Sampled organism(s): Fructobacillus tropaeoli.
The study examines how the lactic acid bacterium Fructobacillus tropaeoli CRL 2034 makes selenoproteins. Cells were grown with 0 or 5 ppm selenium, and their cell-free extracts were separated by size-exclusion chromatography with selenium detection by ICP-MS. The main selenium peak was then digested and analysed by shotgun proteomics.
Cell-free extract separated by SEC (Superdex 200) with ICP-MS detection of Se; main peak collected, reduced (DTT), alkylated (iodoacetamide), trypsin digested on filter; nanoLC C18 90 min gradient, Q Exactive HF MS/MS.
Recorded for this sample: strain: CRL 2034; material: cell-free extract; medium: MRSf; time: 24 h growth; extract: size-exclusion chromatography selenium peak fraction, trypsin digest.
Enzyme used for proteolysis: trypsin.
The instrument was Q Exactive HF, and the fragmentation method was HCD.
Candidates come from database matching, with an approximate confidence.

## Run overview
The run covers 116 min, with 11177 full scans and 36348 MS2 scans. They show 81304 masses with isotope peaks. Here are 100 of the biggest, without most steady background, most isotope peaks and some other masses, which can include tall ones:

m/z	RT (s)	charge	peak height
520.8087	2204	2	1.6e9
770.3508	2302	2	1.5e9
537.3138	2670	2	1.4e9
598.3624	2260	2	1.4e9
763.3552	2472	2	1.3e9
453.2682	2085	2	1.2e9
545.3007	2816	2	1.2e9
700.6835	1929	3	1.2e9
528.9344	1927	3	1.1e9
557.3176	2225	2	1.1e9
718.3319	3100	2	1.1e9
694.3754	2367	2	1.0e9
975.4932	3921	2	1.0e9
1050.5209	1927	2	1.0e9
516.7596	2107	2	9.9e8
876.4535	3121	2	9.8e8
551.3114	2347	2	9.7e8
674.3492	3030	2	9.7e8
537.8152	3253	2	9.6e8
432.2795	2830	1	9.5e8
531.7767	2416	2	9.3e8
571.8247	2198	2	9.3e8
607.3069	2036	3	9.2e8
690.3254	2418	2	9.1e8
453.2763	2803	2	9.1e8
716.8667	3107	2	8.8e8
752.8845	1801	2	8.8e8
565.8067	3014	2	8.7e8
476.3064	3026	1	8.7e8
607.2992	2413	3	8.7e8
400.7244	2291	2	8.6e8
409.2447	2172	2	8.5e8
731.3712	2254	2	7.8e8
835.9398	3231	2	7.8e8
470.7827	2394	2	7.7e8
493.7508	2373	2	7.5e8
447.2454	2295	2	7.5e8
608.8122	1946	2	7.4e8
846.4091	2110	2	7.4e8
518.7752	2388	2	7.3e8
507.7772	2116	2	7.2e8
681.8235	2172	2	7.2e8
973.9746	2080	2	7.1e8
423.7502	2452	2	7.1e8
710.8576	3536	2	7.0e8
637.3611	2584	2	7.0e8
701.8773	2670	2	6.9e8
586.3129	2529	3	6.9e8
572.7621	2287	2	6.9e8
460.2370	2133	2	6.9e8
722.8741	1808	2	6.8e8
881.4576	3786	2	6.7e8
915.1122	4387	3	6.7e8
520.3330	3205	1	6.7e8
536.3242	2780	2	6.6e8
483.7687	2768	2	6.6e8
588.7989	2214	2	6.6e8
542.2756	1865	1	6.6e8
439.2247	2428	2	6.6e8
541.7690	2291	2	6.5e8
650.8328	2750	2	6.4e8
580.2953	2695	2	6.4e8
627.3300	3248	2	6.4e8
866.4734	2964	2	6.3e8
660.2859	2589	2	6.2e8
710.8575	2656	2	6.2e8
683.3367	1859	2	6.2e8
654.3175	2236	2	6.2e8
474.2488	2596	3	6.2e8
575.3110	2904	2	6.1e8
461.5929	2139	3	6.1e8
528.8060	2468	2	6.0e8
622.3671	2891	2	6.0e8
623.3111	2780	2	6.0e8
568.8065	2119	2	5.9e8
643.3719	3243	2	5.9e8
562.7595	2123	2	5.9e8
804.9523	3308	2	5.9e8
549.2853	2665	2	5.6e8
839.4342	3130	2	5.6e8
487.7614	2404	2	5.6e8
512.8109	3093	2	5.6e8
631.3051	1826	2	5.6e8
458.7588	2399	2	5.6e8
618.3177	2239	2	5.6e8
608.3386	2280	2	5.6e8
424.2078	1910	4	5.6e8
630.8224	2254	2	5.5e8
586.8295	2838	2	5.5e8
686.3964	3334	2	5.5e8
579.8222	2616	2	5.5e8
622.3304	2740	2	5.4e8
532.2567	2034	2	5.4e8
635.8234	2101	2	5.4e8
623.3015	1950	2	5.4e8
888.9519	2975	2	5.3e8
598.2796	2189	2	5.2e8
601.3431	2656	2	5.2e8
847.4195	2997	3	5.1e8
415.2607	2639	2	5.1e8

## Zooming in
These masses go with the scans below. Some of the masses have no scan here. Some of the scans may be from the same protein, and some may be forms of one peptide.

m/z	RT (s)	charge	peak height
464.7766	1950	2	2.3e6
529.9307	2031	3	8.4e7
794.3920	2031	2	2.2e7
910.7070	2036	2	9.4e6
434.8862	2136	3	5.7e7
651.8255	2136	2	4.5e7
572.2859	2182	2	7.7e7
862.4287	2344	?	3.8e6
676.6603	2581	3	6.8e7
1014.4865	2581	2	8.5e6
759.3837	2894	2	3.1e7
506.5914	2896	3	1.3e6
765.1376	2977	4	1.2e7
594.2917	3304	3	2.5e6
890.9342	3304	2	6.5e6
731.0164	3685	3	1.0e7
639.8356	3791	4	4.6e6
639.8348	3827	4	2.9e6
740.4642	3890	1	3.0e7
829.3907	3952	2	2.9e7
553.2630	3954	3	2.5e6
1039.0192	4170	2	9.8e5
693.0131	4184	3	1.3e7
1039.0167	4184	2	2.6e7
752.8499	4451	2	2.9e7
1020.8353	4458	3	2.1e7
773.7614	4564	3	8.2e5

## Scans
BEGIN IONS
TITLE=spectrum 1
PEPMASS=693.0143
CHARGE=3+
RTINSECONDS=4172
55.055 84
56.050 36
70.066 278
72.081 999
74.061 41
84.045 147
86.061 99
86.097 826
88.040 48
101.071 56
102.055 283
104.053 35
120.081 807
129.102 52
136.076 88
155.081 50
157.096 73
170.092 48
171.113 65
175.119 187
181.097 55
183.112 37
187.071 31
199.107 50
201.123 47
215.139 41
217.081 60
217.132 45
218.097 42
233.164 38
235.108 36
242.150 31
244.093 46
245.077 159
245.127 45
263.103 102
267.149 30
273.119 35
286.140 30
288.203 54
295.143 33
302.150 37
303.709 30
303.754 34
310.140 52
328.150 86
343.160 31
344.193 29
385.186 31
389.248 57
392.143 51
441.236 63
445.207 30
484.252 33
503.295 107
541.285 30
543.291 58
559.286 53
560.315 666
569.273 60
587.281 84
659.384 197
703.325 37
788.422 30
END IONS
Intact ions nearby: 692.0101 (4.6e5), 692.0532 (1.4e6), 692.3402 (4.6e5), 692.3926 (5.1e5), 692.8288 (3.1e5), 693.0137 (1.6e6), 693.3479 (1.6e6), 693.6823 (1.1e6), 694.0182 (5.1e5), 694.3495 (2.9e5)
Candidates:
#1 VGEGPFPTELFDEVGNTIR | almost certain
Protein: Adenylosuccinate synthetase (purA, A0ABN9YI06)
Annotation:
72.081 → imm V
86.097 → imm L/I
120.081 → imm F
560.315 → y5+
102.055 → imm E
70.066 → imm P
659.384 → y6+
175.119 → y1+
245.077 → int(DE)
84.045 → imm E-H2O
503.295 → y4+
263.103 → int(FD)
328.150 → int(PTE)
587.281 → b6+
157.096 → b2+
171.113 → int(PT-CO)
441.236 → int(PTEL)
217.081 → int(DE-CO)
569.273 → b6-H2O+
543.291 → y5-NH3+
389.248 → y3+
181.097 → int(PT-H2O)
288.203 → y2+
559.286 → a6+
310.140 → int(PTE-H2O)
129.102 → a2+
392.143 → int(FDE)
155.081 → int(GP)
199.107 → int(PT)
88.040 → imm D
244.093 → int(GEG)
245.127 → int(PF)
217.132 → int(PF-CO)
215.139 → int(TI)
74.061 → imm T
302.150 → int(GPF)
703.325 → int(PTELFD)
235.108 → int(FD-CO)
273.119 → int(GNT)
187.071 → int(GE)
343.160 → b4+
788.422 → y7+
286.140 → b3+

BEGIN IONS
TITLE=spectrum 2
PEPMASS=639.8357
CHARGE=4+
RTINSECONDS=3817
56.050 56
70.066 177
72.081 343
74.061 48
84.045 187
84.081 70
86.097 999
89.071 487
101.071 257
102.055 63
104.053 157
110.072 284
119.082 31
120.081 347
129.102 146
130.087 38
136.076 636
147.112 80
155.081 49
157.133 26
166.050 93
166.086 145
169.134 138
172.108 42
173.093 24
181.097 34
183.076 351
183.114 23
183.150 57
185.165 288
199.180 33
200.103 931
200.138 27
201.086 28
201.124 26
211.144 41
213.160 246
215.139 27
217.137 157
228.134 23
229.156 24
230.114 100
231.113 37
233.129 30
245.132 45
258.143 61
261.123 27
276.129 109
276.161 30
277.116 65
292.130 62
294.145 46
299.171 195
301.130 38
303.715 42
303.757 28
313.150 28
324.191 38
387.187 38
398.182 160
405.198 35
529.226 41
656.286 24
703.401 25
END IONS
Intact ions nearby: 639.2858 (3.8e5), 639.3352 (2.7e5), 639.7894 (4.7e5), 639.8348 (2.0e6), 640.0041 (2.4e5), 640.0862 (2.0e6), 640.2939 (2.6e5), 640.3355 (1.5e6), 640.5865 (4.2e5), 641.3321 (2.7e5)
Candidates:
#1 AQVIMPYHPLFDALQEGLKEEK | about even
Protein: a variant or close relative of Adenylosuccinate synthetase (purA, A0ABN9YI06), if the peptide is right
Annotation:
86.097 → imm L/I
200.103 → b2+
136.076 → imm Y
183.076 → b2-NH3+
120.081 → imm F
72.081 → imm V
185.165 → int(VI-CO)
110.072 → imm H
101.071 → imm Q
213.160 → int(VI)
299.171 → b3+
84.045 → imm E-H2O
70.066 → imm P
398.182 → int(PYH)
104.053 → imm M
217.137 → int(IM-CO)
129.102 → y1-H2O+
147.112 → y1+
84.081 → imm K-NH3
102.055 → imm E
258.143 → y2-H2O+
183.150 → int(PL-CO)
74.061 → y1++
245.132 → int(IM)
172.108 → a2+
211.144 → int(PL)
529.226 → int(MPYH)
130.087 → y1-NH3+
301.130 → int(YH)
387.187 → y3-H2O+
405.198 → y3+
233.129 → int(PY-CO)
261.123 → int(PY)
200.138 → int(QV-CO)
703.401 → y6+
228.134 → int(QV)

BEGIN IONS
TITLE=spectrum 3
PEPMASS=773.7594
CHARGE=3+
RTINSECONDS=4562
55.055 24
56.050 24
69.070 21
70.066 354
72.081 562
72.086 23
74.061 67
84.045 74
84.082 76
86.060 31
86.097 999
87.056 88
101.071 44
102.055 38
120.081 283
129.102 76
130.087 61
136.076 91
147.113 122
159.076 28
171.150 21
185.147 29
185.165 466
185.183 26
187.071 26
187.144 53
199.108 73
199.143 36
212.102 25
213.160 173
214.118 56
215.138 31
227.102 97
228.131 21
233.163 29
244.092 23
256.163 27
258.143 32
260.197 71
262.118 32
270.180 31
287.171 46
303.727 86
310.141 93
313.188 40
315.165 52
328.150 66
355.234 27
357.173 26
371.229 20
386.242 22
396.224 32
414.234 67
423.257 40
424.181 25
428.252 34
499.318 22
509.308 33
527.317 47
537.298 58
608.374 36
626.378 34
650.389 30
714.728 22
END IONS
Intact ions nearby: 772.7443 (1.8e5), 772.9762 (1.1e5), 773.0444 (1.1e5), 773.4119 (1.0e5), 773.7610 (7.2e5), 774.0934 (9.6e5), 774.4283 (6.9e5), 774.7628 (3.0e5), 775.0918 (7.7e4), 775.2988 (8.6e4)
Candidates:
#1 VIGTGVVVNPETLFNEINYLK | almost certain
Protein: Adenylosuccinate synthetase (purA, A0ABN9YI06)
Annotation:
86.097 → imm L/I
72.081 → imm V
185.165 → a2+
70.066 → imm P
120.081 → imm F
213.160 → b2+
147.113 → y1+
227.102 → int(PE)
310.141 → int(PET-H2O)
136.076 → imm Y
87.056 → imm N
84.082 → imm K-NH3
129.102 → y1-H2O+
84.045 → imm E-H2O
199.108 → int(PE-CO)
260.197 → y2+
74.061 → y1++
328.150 → int(PET)
130.087 → y1-NH3+
537.298 → y4+
214.118 → int(VN)
187.144 → int(TL-CO)
315.165 → int(GTGV)
527.317 → b6+
313.188 → int(VVN)
423.257 → y3+
102.055 → imm E
199.143 → int(VV)
608.374 → b7-H2O+
626.378 → b7+
428.252 → b5+
509.308 → b6-H2O+
262.118 → int(FN)
258.143 → int(TGV)
270.180 → b3+
215.138 → int(TL)
650.389 → y5+
159.076 → int(GT)
256.163 → int(GVV)
355.234 → int(GVVV)
212.102 → int(NP)
244.092 → int(NE)
171.150 → int(VV-CO)
371.229 → b4+

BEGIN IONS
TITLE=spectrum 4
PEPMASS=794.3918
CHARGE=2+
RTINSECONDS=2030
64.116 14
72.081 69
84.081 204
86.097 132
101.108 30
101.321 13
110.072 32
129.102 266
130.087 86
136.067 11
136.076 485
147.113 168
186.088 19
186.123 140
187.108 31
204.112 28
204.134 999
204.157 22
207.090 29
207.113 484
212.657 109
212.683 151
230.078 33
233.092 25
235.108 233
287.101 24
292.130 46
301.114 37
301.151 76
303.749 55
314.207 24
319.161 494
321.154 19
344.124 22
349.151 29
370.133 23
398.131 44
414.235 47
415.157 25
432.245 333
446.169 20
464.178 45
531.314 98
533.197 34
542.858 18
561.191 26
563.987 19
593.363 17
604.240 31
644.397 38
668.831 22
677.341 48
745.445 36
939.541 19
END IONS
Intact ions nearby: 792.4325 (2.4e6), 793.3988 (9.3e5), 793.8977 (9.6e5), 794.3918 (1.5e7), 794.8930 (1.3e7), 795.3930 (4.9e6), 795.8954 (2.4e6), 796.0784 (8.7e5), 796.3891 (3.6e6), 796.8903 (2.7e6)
Candidates:
#1 YAGGDNAGHTLVIDGK | almost certain
Protein: Adenylosuccinate synthetase (purA, A0ABN9YI06)
Annotation:
204.134 → y2+
319.161 → y3+
136.076 → imm Y
207.113 → a2+
432.245 → y4+
129.102 → y1-H2O+
235.108 → b2+
84.081 → imm K-NH3
147.113 → y1+
186.123 → y2-H2O+
86.097 → imm L/I
531.314 → y5+
130.087 → y1-NH3+
301.151 → y3-H2O+
72.081 → imm V
677.341 → y14++
414.235 → y4-H2O+
292.130 → b3+
464.178 → b5+
644.397 → y6+
301.114 → int(DNA)
745.445 → y7+
230.078 → int(DN)
110.072 → imm H
187.108 → y2-NH3+
101.108 → imm K
349.151 → b4+
561.191 → b6-NH3+
314.207 → int(TLV)
287.101 → int(GDN)
668.831 → y14-NH3++
446.169 → b5-H2O+
186.088 → int(NA)
321.154 → a4+

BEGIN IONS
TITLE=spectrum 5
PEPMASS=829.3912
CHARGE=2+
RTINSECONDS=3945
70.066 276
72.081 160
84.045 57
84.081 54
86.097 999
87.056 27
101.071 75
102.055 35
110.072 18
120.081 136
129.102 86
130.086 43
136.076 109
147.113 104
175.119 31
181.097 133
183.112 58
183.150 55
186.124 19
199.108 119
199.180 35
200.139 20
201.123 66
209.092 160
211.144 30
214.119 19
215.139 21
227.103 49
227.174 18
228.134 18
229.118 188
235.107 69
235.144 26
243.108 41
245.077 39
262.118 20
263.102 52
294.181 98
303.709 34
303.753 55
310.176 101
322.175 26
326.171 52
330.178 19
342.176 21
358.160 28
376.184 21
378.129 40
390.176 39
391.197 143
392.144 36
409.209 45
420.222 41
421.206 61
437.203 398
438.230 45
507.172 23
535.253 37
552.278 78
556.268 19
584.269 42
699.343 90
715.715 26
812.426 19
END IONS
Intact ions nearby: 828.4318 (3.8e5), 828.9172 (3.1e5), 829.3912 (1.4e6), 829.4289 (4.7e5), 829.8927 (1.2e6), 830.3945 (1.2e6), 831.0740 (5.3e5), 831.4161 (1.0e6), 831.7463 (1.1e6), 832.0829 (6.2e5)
Candidates:
#1 EPLDFDEIFNQYK | almost certain
Protein: Adenylosuccinate synthetase (purA, A0ABN9YI06)
Annotation:
86.097 → imm L/I
437.203 → b4-H2O+
70.066 → imm P
229.118 → int(LD)
209.092 → b2-H2O+
120.081 → imm F
199.108 → a2+
136.076 → imm Y
147.113 → y1+
310.176 → y2+
699.343 → y5+
129.102 → y1-H2O+
552.278 → y4+
101.071 → imm Q
235.107 → int(DF-CO)
201.123 → int(LD-CO)
421.206 → y3-NH3+
84.045 → imm E-H2O
183.150 → int(PL-CO)
84.081 → imm K-NH3
326.171 → int(PLD)
263.102 → int(DF)
227.103 → b2+
438.230 → y3+
130.086 → y1-NH3+
584.269 → b5-H2O+
243.108 → int(NQ)
420.222 → y3-H2O+
378.129 → int(DFD)
245.077 → int(DE)
390.176 → int(FNQ)
535.253 → y4-NH3+
392.144 → int(FDE)
102.055 → a1+
211.144 → int(PL)
358.160 → int(DEI)
87.056 → imm N
322.175 → b3-H2O+
507.172 → int(DFDE)
376.184 → int(LDF)
262.118 → int(FN)
812.426 → y6+

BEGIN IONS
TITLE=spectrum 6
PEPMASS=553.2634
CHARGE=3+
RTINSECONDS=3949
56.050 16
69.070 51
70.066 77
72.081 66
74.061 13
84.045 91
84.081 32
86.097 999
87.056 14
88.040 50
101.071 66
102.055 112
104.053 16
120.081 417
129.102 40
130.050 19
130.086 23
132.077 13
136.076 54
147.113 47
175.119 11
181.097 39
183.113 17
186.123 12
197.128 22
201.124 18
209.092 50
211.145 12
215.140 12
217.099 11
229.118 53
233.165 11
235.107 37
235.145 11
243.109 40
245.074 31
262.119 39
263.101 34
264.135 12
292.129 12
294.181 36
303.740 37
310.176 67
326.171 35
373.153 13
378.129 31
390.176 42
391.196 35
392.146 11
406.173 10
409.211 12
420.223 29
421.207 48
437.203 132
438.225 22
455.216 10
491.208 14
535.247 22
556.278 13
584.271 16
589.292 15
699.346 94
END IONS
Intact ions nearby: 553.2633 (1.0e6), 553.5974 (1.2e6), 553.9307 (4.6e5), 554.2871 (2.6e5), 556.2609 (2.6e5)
Same neutral mass as scan 5, in a different charge state and at about the same time. Shared peaks include scan 5's y1+, y2+ and y5+.
Candidates:
#1 EPLDFDEIFNQYK | highly likely
Protein: Adenylosuccinate synthetase (purA, A0ABN9YI06)
Annotation:
86.097 → imm L/I
120.081 → imm F
437.203 → b4-H2O+
102.055 → a1+
699.346 → y5+
84.045 → imm E-H2O
70.066 → imm P
310.176 → y2+
101.071 → imm Q
136.076 → imm Y
229.118 → int(LD)
209.092 → b2-H2O+
88.040 → imm D
421.207 → y3-NH3+
147.113 → y1+
390.176 → int(FNQ)
129.102 → y1-H2O+
243.109 → int(NQ)
262.119 → int(FN)
235.107 → int(DF-CO)
326.171 → int(PLD)
263.101 → int(DF)
84.081 → imm K-NH3
378.129 → int(DFD)
420.223 → y3-H2O+
130.086 → y1-NH3+
535.247 → y4-NH3+
201.124 → int(LD-CO)
584.271 → b5-H2O+
87.056 → imm N
74.061 → y1++
264.135 → int(QY-CO)
211.145 → int(PL)
292.129 → int(QY)
392.146 → int(FDE)
406.173 → int(NQY)
455.216 → b4+

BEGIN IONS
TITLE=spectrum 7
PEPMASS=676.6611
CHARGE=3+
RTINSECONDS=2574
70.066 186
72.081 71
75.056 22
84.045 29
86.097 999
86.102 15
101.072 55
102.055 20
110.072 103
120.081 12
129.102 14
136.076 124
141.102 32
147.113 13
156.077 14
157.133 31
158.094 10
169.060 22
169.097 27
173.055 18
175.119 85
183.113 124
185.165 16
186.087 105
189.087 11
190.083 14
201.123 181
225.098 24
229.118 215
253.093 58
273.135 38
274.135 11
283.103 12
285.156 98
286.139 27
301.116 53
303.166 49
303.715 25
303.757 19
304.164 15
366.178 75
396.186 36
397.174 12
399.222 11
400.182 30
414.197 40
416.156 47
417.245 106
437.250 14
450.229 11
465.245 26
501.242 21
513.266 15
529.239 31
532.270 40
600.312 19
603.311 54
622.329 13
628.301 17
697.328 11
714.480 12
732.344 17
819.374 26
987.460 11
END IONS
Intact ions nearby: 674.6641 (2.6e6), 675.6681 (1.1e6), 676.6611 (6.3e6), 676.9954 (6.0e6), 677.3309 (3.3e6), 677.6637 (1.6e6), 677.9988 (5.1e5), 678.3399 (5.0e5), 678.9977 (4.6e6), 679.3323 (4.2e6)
Candidates:
#1 LDGQVIDHYPASEADLER | almost certain
Protein: Adenylosuccinate synthetase (purA, A0ABN9YI06)
Annotation:
86.097 → imm L/I
229.118 → b2+
70.066 → imm P
201.123 → a2+
136.076 → imm Y
417.245 → y3+
186.087 → int(GQ)
110.072 → imm H
285.156 → int(GQV)
175.119 → y1+
366.178 → int(IDH)
72.081 → imm V
253.093 → int(DH)
101.072 → imm Q
603.311 → y5+
301.116 → int(DGQ)
416.156 → int(DHY)
414.197 → b4+
532.270 → y4+
396.186 → b4-H2O+
141.102 → int(PA-CO)
529.239 → int(IDHY)
400.182 → int(DGQV)
84.045 → imm E-H2O
169.097 → int(PA)
286.139 → b3+
819.374 → y7+
465.245 → int(VIDH)
225.098 → int(DH-CO)
102.055 → imm E
173.055 → int(DG)
732.344 → y6+
304.164 → y2+
513.266 → b5+
397.174 → b4-NH3+
987.460 → y9+
158.094 → y1-NH3+

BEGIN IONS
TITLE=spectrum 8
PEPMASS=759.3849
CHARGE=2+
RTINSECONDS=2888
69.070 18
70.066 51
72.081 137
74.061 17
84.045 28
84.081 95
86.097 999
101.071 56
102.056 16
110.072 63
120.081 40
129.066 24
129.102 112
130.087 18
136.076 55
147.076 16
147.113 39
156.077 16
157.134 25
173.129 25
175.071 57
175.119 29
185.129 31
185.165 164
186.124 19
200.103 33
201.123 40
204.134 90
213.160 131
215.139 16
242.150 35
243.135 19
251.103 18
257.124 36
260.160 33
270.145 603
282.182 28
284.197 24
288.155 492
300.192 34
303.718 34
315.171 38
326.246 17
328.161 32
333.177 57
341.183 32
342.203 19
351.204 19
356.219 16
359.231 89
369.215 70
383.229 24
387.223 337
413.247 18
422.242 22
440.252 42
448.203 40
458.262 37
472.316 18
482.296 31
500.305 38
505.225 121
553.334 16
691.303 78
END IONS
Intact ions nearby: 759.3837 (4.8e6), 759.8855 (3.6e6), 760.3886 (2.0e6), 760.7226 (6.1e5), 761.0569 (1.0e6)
Candidates:
#1 SSIVIAGAQWGDEGK | almost certain
Protein: Adenylosuccinate synthetase (purA, A0ABN9YI06)
Annotation:
86.097 → imm L/I
270.145 → b3-H2O+
288.155 → b3+
387.223 → b4+
185.165 → int(IV-CO)
72.081 → imm V
213.160 → int(IV)
505.225 → y5+
129.102 → y1-H2O+
84.081 → imm K-NH3
204.134 → y2+
359.231 → a4+
691.303 → y6+
369.215 → b4-H2O+
175.071 → b2+
333.177 → y3+
101.071 → imm Q
201.123 → int(SI)
448.203 → y4+
147.113 → y1+
500.305 → b5+
257.124 → int(GAQ)
242.150 → int(IAG)
300.192 → int(SIV)
260.160 → a3+
200.103 → int(AQ)
328.161 → int(AGAQ)
482.296 → b5-H2O+
185.129 → int(IA)
84.045 → imm E-H2O
282.182 → int(SIV-H2O)
157.134 → int(IA-CO)
173.129 → int(SI-CO)
284.197 → int(VIA)
129.066 → int(AG)
186.124 → y2-H2O+
472.316 → a5+
130.087 → y1-NH3+
326.246 → int(IVI)
147.076 → a2+
553.334 → b6-H2O+
102.056 → imm E

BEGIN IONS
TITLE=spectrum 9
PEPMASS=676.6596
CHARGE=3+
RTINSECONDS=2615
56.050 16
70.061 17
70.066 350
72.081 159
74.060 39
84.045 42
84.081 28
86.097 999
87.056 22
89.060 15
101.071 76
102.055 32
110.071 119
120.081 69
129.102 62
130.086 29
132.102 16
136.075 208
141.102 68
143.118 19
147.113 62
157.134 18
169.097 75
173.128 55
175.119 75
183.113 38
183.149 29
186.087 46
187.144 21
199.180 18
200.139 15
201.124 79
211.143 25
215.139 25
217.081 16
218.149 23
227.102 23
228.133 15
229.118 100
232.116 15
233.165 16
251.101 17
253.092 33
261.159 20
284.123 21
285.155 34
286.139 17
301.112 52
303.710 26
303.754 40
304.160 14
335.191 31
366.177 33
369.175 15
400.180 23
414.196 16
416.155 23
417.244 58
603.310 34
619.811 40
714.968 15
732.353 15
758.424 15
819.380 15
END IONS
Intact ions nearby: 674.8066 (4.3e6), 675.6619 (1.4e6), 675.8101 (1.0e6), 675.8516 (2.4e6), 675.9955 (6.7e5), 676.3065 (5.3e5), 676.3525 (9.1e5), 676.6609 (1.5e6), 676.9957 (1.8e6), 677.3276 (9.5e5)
The same precursor as scan 7. The peaks in common include scan 7's b3+, b4+, y1+, y2+, y3+, y5+, y6+ and y7+.
Candidates:
#1 LDGQVIDHYPASEADLER | almost certain
Protein: Adenylosuccinate synthetase (purA, A0ABN9YI06)
Annotation:
86.097 → imm L/I
70.066 → imm P
136.075 → imm Y
72.081 → imm V
110.071 → imm H
229.118 → b2+
201.124 → a2+
101.071 → imm Q
175.119 → y1+
169.097 → int(PA)
141.102 → int(PA-CO)
417.244 → y3+
301.112 → int(DGQ)
186.087 → int(GQ)
84.045 → imm E-H2O
285.155 → int(GQV)
603.310 → y5+
253.092 → int(DH)
366.177 → int(IDH)
102.055 → imm E
400.180 → int(DGQV)
416.155 → int(DHY)
286.139 → b3+
217.081 → int(SE)
414.196 → b4+
200.139 → int(QV-CO)
819.380 → y7+
732.353 → y6+
228.133 → int(QV)
304.160 → y2+

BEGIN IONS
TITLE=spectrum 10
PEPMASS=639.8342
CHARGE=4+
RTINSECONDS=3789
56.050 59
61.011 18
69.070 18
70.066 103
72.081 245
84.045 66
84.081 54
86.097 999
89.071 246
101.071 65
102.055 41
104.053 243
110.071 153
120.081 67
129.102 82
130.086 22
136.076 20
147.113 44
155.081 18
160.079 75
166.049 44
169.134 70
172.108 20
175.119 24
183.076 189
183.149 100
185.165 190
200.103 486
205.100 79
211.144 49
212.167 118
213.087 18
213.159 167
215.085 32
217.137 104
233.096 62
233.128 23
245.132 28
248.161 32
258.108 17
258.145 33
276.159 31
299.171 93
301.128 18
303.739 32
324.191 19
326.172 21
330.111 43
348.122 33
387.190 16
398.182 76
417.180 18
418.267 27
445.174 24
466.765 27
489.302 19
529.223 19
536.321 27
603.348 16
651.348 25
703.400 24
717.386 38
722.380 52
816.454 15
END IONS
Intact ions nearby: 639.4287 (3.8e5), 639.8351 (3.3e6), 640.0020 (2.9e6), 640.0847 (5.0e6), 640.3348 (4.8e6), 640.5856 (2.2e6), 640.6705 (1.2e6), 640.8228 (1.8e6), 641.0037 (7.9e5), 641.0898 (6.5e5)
Candidates:
#1 AQVIMPYHPLFDALQEGLKEEK | about even
Protein: a variant or close relative of Adenylosuccinate synthetase (purA, A0ABN9YI06), if the peptide is right
Annotation:
86.097 → imm L/I
200.103 → b2+
72.081 → imm V
104.053 → imm M
185.165 → int(VI-CO)
183.076 → b2-NH3+
213.159 → int(VI)
110.071 → imm H
217.137 → int(IM-CO)
70.066 → imm P
183.149 → int(PL-CO)
299.171 → b3+
129.102 → y1-H2O+
398.182 → int(PYH)
120.081 → imm F
84.045 → imm E-H2O
101.071 → imm Q
84.081 → imm K-NH3
211.144 → int(PL)
147.113 → y1+
102.055 → imm E
258.145 → y2-H2O+
276.159 → y2+
245.132 → int(IM)
703.400 → y6+
130.086 → y1-NH3+
172.108 → a2+
136.076 → imm Y
529.223 → int(MPYH)
301.128 → int(YH)
387.190 → y3-H2O+
Further peaks fit a co-eluting peptide: QEGFEGIDILVNNAGITK/3 at m/z 640.00, with y2+ 248.161, b2+ 258.108, y4+ 418.267, y5+ 489.302, y6+ 603.348, y7+ 717.386, y8+ 816.454

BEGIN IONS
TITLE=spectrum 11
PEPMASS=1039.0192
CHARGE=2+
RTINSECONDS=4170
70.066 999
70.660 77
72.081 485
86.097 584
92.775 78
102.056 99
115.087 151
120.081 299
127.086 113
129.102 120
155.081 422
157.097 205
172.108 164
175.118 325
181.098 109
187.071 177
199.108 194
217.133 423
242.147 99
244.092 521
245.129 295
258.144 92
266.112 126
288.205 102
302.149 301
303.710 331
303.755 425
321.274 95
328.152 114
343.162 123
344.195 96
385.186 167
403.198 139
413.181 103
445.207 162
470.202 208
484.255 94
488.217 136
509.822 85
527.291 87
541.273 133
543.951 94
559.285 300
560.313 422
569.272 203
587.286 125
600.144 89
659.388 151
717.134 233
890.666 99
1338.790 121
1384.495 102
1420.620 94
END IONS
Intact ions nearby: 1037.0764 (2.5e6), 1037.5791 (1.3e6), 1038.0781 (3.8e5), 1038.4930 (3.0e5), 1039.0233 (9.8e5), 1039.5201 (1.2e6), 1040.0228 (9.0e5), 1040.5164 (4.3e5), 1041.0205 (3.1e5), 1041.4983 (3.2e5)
The same neutral mass as scan 1, at another charge and at about the same time. Shared peaks include scan 1's b2+, b4+, b6+, y1+, y2+, y5+ and y6+.
Candidates:
#1 VGEGPFPTELFDEVGNTIR | highly likely
Protein: Adenylosuccinate synthetase (purA, A0ABN9YI06)
Annotation:
70.066 → imm P
86.097 → imm L/I
244.092 → int(GEG)
72.081 → imm V
560.313 → y5+
175.118 → y1+
302.149 → int(GPF)
559.285 → a6+
120.081 → imm F
157.097 → b2+
569.272 → b6-H2O+
659.388 → y6+
587.286 → b6+
343.162 → b4+
129.102 → a2+
328.152 → int(PTE)
288.205 → y2+
102.056 → imm E
258.144 → a3+

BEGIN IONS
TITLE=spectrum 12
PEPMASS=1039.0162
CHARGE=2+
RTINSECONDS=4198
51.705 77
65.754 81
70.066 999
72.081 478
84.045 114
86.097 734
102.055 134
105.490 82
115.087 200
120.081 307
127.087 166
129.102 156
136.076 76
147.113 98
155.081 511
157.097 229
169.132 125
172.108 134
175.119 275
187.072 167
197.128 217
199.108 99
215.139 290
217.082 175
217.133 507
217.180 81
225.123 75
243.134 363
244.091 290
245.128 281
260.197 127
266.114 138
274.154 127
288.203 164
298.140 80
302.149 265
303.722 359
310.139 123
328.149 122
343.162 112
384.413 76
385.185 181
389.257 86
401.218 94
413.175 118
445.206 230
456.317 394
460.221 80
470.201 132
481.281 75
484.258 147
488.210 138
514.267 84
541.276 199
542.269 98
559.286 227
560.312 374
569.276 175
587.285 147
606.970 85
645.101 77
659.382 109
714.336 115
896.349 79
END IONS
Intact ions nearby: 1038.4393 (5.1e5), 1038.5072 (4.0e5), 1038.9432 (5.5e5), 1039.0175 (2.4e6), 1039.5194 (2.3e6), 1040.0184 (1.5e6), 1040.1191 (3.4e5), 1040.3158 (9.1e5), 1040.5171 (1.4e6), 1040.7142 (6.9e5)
The same neutral mass as scan 1, in a different charge state and at about the same time. Recurring here: that scan's b2+, b4+, b6+, y1+, y2+, y3+, y5+ and y6+.
Candidates:
#1 VGEGPFPTELFDEVGNTIR | highly likely
Protein: Adenylosuccinate synthetase (purA, A0ABN9YI06)
Annotation:
70.066 → imm P
86.097 → imm L/I
72.081 → imm V
560.312 → y5+
120.081 → imm F
244.091 → int(GEG)
175.119 → y1+
302.149 → int(GPF)
157.097 → b2+
559.286 → a6+
569.276 → b6-H2O+
288.203 → y2+
129.102 → a2+
587.285 → b6+
102.055 → imm E
310.139 → int(PTE-H2O)
328.149 → int(PTE)
84.045 → imm E-H2O
343.162 → b4+
659.382 → y6+
389.257 → y3+

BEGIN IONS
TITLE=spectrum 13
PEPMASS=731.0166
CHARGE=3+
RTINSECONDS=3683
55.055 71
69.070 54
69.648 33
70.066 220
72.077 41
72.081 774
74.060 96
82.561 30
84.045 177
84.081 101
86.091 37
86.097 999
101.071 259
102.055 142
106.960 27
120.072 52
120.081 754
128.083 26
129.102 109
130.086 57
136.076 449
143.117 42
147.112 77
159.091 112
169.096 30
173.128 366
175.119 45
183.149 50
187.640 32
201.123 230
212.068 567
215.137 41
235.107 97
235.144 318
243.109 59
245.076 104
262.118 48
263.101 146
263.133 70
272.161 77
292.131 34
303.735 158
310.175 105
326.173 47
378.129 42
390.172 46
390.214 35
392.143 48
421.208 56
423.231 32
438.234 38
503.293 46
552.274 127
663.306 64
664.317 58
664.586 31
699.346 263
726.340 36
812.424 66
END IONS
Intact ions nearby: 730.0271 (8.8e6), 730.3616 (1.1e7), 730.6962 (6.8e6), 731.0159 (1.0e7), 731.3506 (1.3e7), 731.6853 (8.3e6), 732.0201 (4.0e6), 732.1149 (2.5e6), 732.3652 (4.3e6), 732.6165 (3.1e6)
Relative to scan 6, the neutral mass is about 533.26 Da heavier. Recurring here: scan 6's y1+, y1++, y2+ and y5+.
Candidates:
#1 VYDREPLDFDEIFNQYK | highly likely
Protein: Adenylosuccinate synthetase (purA, A0ABN9YI06)
Annotation:
86.097 → imm L/I
72.081 → imm V
120.081 → imm F
136.076 → imm Y
235.144 → a2+
699.346 → y5+
101.071 → imm Q
70.066 → imm P
84.045 → imm E-H2O
263.101 → int(DF)
102.055 → imm E
552.274 → y4+
129.102 → y1-H2O+
310.175 → y2+
245.076 → int(DE)
84.081 → imm K-NH3
235.107 → int(DF-CO)
74.060 → y1++
147.112 → y1+
812.424 → y6+
663.306 → b5+
243.109 → int(NQ)
130.086 → y1-NH3+
421.208 → y3-NH3+
262.118 → int(FN)
392.143 → int(FDE)
326.173 → int(PLD)
378.129 → int(DFD)
438.234 → y3+
292.131 → int(QY)

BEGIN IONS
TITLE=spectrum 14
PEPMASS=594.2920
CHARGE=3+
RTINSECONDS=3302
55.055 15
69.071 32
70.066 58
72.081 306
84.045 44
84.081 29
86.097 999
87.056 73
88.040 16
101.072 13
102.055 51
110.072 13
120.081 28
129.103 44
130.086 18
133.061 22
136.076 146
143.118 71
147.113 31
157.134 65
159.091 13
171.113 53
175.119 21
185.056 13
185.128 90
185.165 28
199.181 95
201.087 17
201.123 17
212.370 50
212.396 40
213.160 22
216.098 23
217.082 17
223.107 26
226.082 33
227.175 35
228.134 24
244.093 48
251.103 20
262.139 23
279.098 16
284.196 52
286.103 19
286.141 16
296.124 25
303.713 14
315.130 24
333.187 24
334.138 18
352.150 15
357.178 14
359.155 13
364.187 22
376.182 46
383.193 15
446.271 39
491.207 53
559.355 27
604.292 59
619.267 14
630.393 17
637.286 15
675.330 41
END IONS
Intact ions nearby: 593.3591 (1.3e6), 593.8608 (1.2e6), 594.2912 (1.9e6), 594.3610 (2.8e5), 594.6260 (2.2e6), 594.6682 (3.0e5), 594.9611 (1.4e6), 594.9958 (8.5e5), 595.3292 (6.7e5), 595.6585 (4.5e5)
Candidates:
#1 VADTSYLINEALDNDK | almost certain
Protein: Adenylosuccinate synthetase (purA, A0ABN9YI06)
Annotation:
86.097 → imm L/I
72.081 → imm V
136.076 → imm Y
199.181 → int(LI-CO)
185.128 → int(AL)
87.056 → imm N
143.118 → a2+
157.134 → int(AL-CO)
604.292 → y5+
171.113 → b2+
491.207 → y4+
102.055 → imm E
244.093 → int(NE)
376.182 → y3+
129.103 → y1-H2O+
84.045 → imm E-H2O
675.330 → y6+
227.175 → int(LI)
226.082 → int(NE-H2O)
147.113 → y1+
84.081 → imm K-NH3
223.107 → int(SY-CO)
228.134 → int(IN)
315.130 → int(NEA)
262.139 → y2+
216.098 → int(NE-CO)
364.187 → int(SYL)
251.103 → int(SY)
334.138 → int(TSY-H2O)
130.086 → y1-NH3+
217.082 → int(DT)
201.087 → int(EA)
88.040 → imm D
286.141 → b3+
352.150 → int(TSY)
637.286 → b6+
619.267 → b6-H2O+
357.178 → int(INE)
359.155 → y3-NH3+

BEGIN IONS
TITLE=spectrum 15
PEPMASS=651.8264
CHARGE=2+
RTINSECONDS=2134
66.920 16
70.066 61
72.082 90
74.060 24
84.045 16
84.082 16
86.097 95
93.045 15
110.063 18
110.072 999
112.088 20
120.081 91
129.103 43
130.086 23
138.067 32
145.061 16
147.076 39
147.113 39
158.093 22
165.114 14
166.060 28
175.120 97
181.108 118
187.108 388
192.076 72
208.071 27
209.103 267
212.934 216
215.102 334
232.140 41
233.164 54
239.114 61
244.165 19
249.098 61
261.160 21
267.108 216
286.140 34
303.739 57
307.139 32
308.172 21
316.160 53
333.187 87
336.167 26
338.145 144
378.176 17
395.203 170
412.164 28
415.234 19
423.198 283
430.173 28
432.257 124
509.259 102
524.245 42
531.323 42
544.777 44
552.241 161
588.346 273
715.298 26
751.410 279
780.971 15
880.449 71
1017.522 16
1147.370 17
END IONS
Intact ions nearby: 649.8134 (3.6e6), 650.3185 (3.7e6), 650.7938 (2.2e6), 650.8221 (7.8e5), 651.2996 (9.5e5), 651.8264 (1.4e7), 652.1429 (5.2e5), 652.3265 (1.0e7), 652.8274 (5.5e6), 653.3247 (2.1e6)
Candidates:
#1 DVAHEYGVVTGR | almost certain
Protein: Adenylosuccinate synthetase (purA, A0ABN9YI06)
Annotation:
110.072 → imm H
187.108 → a2+
215.102 → b2+
423.198 → b4+
751.410 → y7+
588.346 → y6+
209.103 → int(AH)
267.108 → int(HE)
395.203 → a4+
552.241 → b5+
338.145 → int(AHE)
432.257 → y4+
181.108 → int(AH-CO)
509.259 → y9++
175.120 → y1+
72.082 → imm V
333.187 → y3+
880.449 → y8+
249.098 → int(HE-H2O)
239.114 → int(HE-CO)
316.160 → y3-NH3+
544.777 → y10++
531.323 → y5+
524.245 → a5+
232.140 → y2+
286.140 → b3+
412.164 → int(HEY-H2O)
430.173 → int(HEY)
715.298 → b6+
74.060 → imm T
158.093 → y1-NH3+
308.172 → int(VAH)
112.088 → imm R-NH3
415.234 → y4-NH3+
84.045 → imm E-H2O

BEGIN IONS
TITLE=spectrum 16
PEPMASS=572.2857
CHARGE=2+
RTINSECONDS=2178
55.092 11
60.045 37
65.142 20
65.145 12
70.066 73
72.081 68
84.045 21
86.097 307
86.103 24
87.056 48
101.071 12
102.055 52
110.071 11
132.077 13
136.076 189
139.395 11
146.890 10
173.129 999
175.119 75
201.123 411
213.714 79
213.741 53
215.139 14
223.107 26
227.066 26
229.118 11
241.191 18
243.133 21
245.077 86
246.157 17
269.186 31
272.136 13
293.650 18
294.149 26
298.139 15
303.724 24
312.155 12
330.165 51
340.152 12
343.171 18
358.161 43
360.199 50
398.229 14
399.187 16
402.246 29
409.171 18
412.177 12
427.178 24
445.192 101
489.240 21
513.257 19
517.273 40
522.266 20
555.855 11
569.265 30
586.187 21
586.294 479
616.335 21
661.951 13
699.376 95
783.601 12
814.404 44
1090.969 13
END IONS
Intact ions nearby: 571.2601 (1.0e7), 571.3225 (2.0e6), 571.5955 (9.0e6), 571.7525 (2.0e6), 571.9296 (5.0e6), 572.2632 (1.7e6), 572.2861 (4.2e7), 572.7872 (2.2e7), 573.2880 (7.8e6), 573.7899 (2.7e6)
Candidates:
#1 SLEDLPENAR | almost certain
Protein: Adenylosuccinate synthetase (purA, A0ABN9YI06)
Annotation:
173.129 → a2+
586.294 → y5+
201.123 → b2+
86.097 → imm L/I
445.192 → b4+
699.376 → y6+
245.077 → int(ED)
175.119 → y1+
70.066 → imm P
102.055 → imm E
330.165 → b3+
360.199 → y3+
87.056 → imm N
814.404 → y7+
358.161 → int(LED)
60.045 → a1+
569.265 → y5-NH3+
227.066 → int(ED-H2O)
427.178 → b4-H2O+
84.045 → imm E-H2O
489.240 → y4+
243.133 → int(LE)
343.171 → y3-NH3+
293.650 → y5++
246.157 → y2+
215.139 → int(LE-CO)
312.155 → b3-H2O+
340.152 → int(LED-H2O)
229.118 → int(DL)

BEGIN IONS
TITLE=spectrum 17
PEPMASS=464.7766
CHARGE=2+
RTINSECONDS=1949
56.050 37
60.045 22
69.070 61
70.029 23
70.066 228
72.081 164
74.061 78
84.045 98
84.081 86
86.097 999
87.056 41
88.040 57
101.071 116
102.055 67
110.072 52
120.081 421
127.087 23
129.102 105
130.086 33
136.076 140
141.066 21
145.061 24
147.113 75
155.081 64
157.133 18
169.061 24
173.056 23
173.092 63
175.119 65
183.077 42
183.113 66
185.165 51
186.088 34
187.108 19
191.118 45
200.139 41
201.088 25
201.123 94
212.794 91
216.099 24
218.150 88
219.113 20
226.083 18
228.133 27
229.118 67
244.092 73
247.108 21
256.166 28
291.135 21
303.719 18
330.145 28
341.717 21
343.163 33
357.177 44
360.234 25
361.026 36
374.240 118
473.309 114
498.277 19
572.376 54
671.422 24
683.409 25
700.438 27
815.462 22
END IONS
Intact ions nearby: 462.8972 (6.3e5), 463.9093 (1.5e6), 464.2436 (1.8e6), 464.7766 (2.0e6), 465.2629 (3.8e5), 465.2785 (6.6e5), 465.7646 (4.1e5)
Candidates:
#1 IDQVVGVAK | almost certain
Protein: Adenylosuccinate synthetase (purA, A0ABN9YI06)
Annotation:
86.097 → imm L/I
72.081 → imm V
374.240 → y4+
101.071 → imm Q
473.309 → y5+
129.102 → y1-H2O+
84.045 → imm Q-NH3
201.123 → a2+
218.150 → y2+
84.081 → imm K-NH3
147.113 → y1+
244.092 → int(DQ)
229.118 → b2+
88.040 → imm D
572.376 → y6+
357.177 → b3+
200.139 → y2-H2O+
343.163 → int(DQV)
130.086 → y1-NH3+
256.166 → int(VVG)
700.438 → y7+
228.133 → int(QV)
683.409 → y7-NH3+
216.099 → int(DQ-CO)
815.462 → y8+

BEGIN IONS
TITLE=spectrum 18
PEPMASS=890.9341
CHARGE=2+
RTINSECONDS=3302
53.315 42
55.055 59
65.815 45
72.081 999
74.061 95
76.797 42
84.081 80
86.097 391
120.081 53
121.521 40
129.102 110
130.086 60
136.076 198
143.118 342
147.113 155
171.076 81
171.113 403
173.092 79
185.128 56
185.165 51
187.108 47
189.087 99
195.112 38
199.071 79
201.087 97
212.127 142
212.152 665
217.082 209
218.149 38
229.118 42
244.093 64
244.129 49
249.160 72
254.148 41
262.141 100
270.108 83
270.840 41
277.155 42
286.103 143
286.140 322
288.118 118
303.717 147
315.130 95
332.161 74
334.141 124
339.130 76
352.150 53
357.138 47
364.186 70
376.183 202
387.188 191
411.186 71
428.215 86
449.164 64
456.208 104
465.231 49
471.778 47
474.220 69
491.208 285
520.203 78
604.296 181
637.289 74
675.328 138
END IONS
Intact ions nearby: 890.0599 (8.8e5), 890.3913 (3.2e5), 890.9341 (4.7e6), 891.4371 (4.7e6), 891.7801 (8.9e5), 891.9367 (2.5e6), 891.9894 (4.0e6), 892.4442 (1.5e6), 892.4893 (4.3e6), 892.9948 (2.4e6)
The same neutral mass as scan 14, at another charge and at about the same time. Recurring here: that scan's b3+, b6+, y1+, y2+, y3+, y4+, y5+ and y6+.
Candidates:
#1 VADTSYLINEALDNDK | almost certain
Protein: Adenylosuccinate synthetase (purA, A0ABN9YI06)
Annotation:
72.081 → imm V
171.113 → b2+
86.097 → imm L/I
143.118 → a2+
286.140 → b3+
491.208 → y4+
217.082 → int(DT)
376.183 → y3+
136.076 → imm Y
387.188 → b4+
604.296 → y5+
147.113 → y1+
675.328 → y6+
334.141 → int(TSY-H2O)
288.118 → int(ADT)
129.102 → y1-H2O+
456.208 → b5-H2O+
262.141 → y2+
189.087 → int(TS)
201.087 → int(EA)
74.061 → imm T
315.130 → int(NEA)
428.215 → int(INEA)
270.108 → int(ADT-H2O)
171.076 → int(TS-H2O)
84.081 → imm K-NH3
173.092 → int(EA-CO)
199.071 → int(DT-H2O)
637.289 → b6+
249.160 → int(YL-CO)
364.186 → int(SYL)
474.220 → b5+
244.093 → int(NE)
130.086 → y1-NH3+
185.128 → int(AL)
352.150 → int(TSY)
244.129 → y2-H2O+
229.118 → int(LD)
277.155 → int(YL)

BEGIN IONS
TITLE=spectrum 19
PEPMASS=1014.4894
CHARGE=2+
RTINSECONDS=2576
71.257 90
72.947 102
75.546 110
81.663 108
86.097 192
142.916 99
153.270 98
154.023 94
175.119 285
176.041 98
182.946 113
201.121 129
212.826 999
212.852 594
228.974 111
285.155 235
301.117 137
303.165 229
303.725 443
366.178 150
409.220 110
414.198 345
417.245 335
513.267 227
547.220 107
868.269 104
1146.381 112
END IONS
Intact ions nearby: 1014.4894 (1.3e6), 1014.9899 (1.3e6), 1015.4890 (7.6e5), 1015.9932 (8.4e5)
Same neutral mass as scan 7, in a different charge state and at about the same time. Recurring here: that scan's b4+, b5+, y1+ and y3+.
Candidates:
#1 LDGQVIDHYPASEADLER | about even
Protein: Adenylosuccinate synthetase (purA, A0ABN9YI06), if the peptide is right
Annotation:
414.198 → b4+
417.245 → y3+
175.119 → y1+
285.155 → int(GQV)
513.267 → b5+
86.097 → imm L/I
366.178 → int(IDH)
301.117 → int(DGQ)
201.121 → a2+

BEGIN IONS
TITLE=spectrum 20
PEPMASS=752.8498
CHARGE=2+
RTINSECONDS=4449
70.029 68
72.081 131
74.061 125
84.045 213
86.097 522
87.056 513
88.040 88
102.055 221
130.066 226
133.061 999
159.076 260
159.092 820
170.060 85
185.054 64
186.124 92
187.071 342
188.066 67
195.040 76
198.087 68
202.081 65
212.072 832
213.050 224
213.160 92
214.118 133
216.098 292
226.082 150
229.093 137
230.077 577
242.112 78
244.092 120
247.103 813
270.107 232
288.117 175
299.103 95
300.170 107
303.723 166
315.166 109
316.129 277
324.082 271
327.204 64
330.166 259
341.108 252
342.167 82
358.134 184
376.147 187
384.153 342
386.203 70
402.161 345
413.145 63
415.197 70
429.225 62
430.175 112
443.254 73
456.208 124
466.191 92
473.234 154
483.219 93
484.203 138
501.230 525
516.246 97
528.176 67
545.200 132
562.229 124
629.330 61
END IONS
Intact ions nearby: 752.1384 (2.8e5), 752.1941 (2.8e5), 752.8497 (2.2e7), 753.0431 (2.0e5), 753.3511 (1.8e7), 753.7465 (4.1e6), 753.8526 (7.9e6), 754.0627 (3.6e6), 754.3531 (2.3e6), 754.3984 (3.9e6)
Candidates:
#1 DATNVLTDLWENN | almost certain
Protein: Adenylosuccinate synthetase (purA, A0ABN9YI06)
Annotation:
133.061 → y1+
159.092 → imm W
247.103 → y2+
230.077 → y2-NH3+
501.230 → b5+
86.097 → imm L/I
87.056 → imm N
402.161 → b4+
384.153 → b4-H2O+
187.071 → b2+
216.098 → int(TN)
316.129 → int(WE)
159.076 → a2+
330.166 → int(LTD)
270.107 → b3-H2O+
102.055 → imm E
84.045 → imm E-H2O
376.147 → y3+
358.134 → y3-H2O+
288.117 → b3+
473.234 → a5+
226.082 → int(EN-H2O)
484.203 → b5-NH3+
229.093 → y2-H2O+
214.118 → int(NV)
545.200 → y4-NH3+
72.081 → imm V
74.061 → imm T
562.229 → y4+
244.092 → int(EN)
430.175 → int(WEN)
315.166 → int(TNV)
300.170 → int(LW)
516.246 → int(TDLW)
483.219 → b5-H2O+
213.160 → int(VL)
186.124 → int(NV-CO)
88.040 → a1+
415.197 → int(DLW)
386.203 → int(ATNV)
198.087 → int(TN-H2O)
327.204 → int(NVL)

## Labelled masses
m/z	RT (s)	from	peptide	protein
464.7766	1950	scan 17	IDQVVGVAK	purA
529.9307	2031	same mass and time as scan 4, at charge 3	YAGGDNAGHTLVIDGK	purA
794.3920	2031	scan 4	YAGGDNAGHTLVIDGK	purA
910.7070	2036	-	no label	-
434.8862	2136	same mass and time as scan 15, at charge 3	DVAHEYGVVTGR	purA
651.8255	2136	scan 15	DVAHEYGVVTGR	purA
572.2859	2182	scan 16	SLEDLPENAR	purA
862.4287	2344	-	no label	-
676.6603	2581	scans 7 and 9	LDGQVIDHYPASEADLER	purA
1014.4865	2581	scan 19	LDGQVIDHYPASEADLER (uncertain)	purA, if the peptide is right
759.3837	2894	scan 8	SSIVIAGAQWGDEGK	purA
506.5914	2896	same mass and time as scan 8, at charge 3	SSIVIAGAQWGDEGK	purA
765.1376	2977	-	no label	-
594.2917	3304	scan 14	VADTSYLINEALDNDK	purA
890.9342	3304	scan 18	VADTSYLINEALDNDK	purA
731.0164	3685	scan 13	VYDREPLDFDEIFNQYK	purA
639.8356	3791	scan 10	AQVIMPYHPLFDALQEGLKEEK (uncertain)	a variant or close relative of purA, if the peptide is right
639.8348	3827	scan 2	AQVIMPYHPLFDALQEGLKEEK (uncertain)	a variant or close relative of purA, if the peptide is right
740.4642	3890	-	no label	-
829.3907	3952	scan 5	EPLDFDEIFNQYK	purA
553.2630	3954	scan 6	EPLDFDEIFNQYK	purA
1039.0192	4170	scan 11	VGEGPFPTELFDEVGNTIR	purA
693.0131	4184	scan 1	VGEGPFPTELFDEVGNTIR	purA
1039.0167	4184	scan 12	VGEGPFPTELFDEVGNTIR	purA
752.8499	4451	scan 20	DATNVLTDLWENN	purA
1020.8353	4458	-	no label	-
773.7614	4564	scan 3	VIGTGVVVNPETLFNEINYLK	purA

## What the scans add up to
- Scans 1, 3, 4, 5, 6, 7, 8, 9, 11, 12, 13, 14, 15, 16, 17, 18 and 20: 12 peptides of Adenylosuccinate synthetase (purA, A0ABN9YI06). These scans cover residues 2-16, 33-48, 67-87, 173-189, 199-214, 257-265, 271-301, 347-364, 384-393 and 417-429 of its 429 residues. Scans 2, 10 and 19 may belong here too.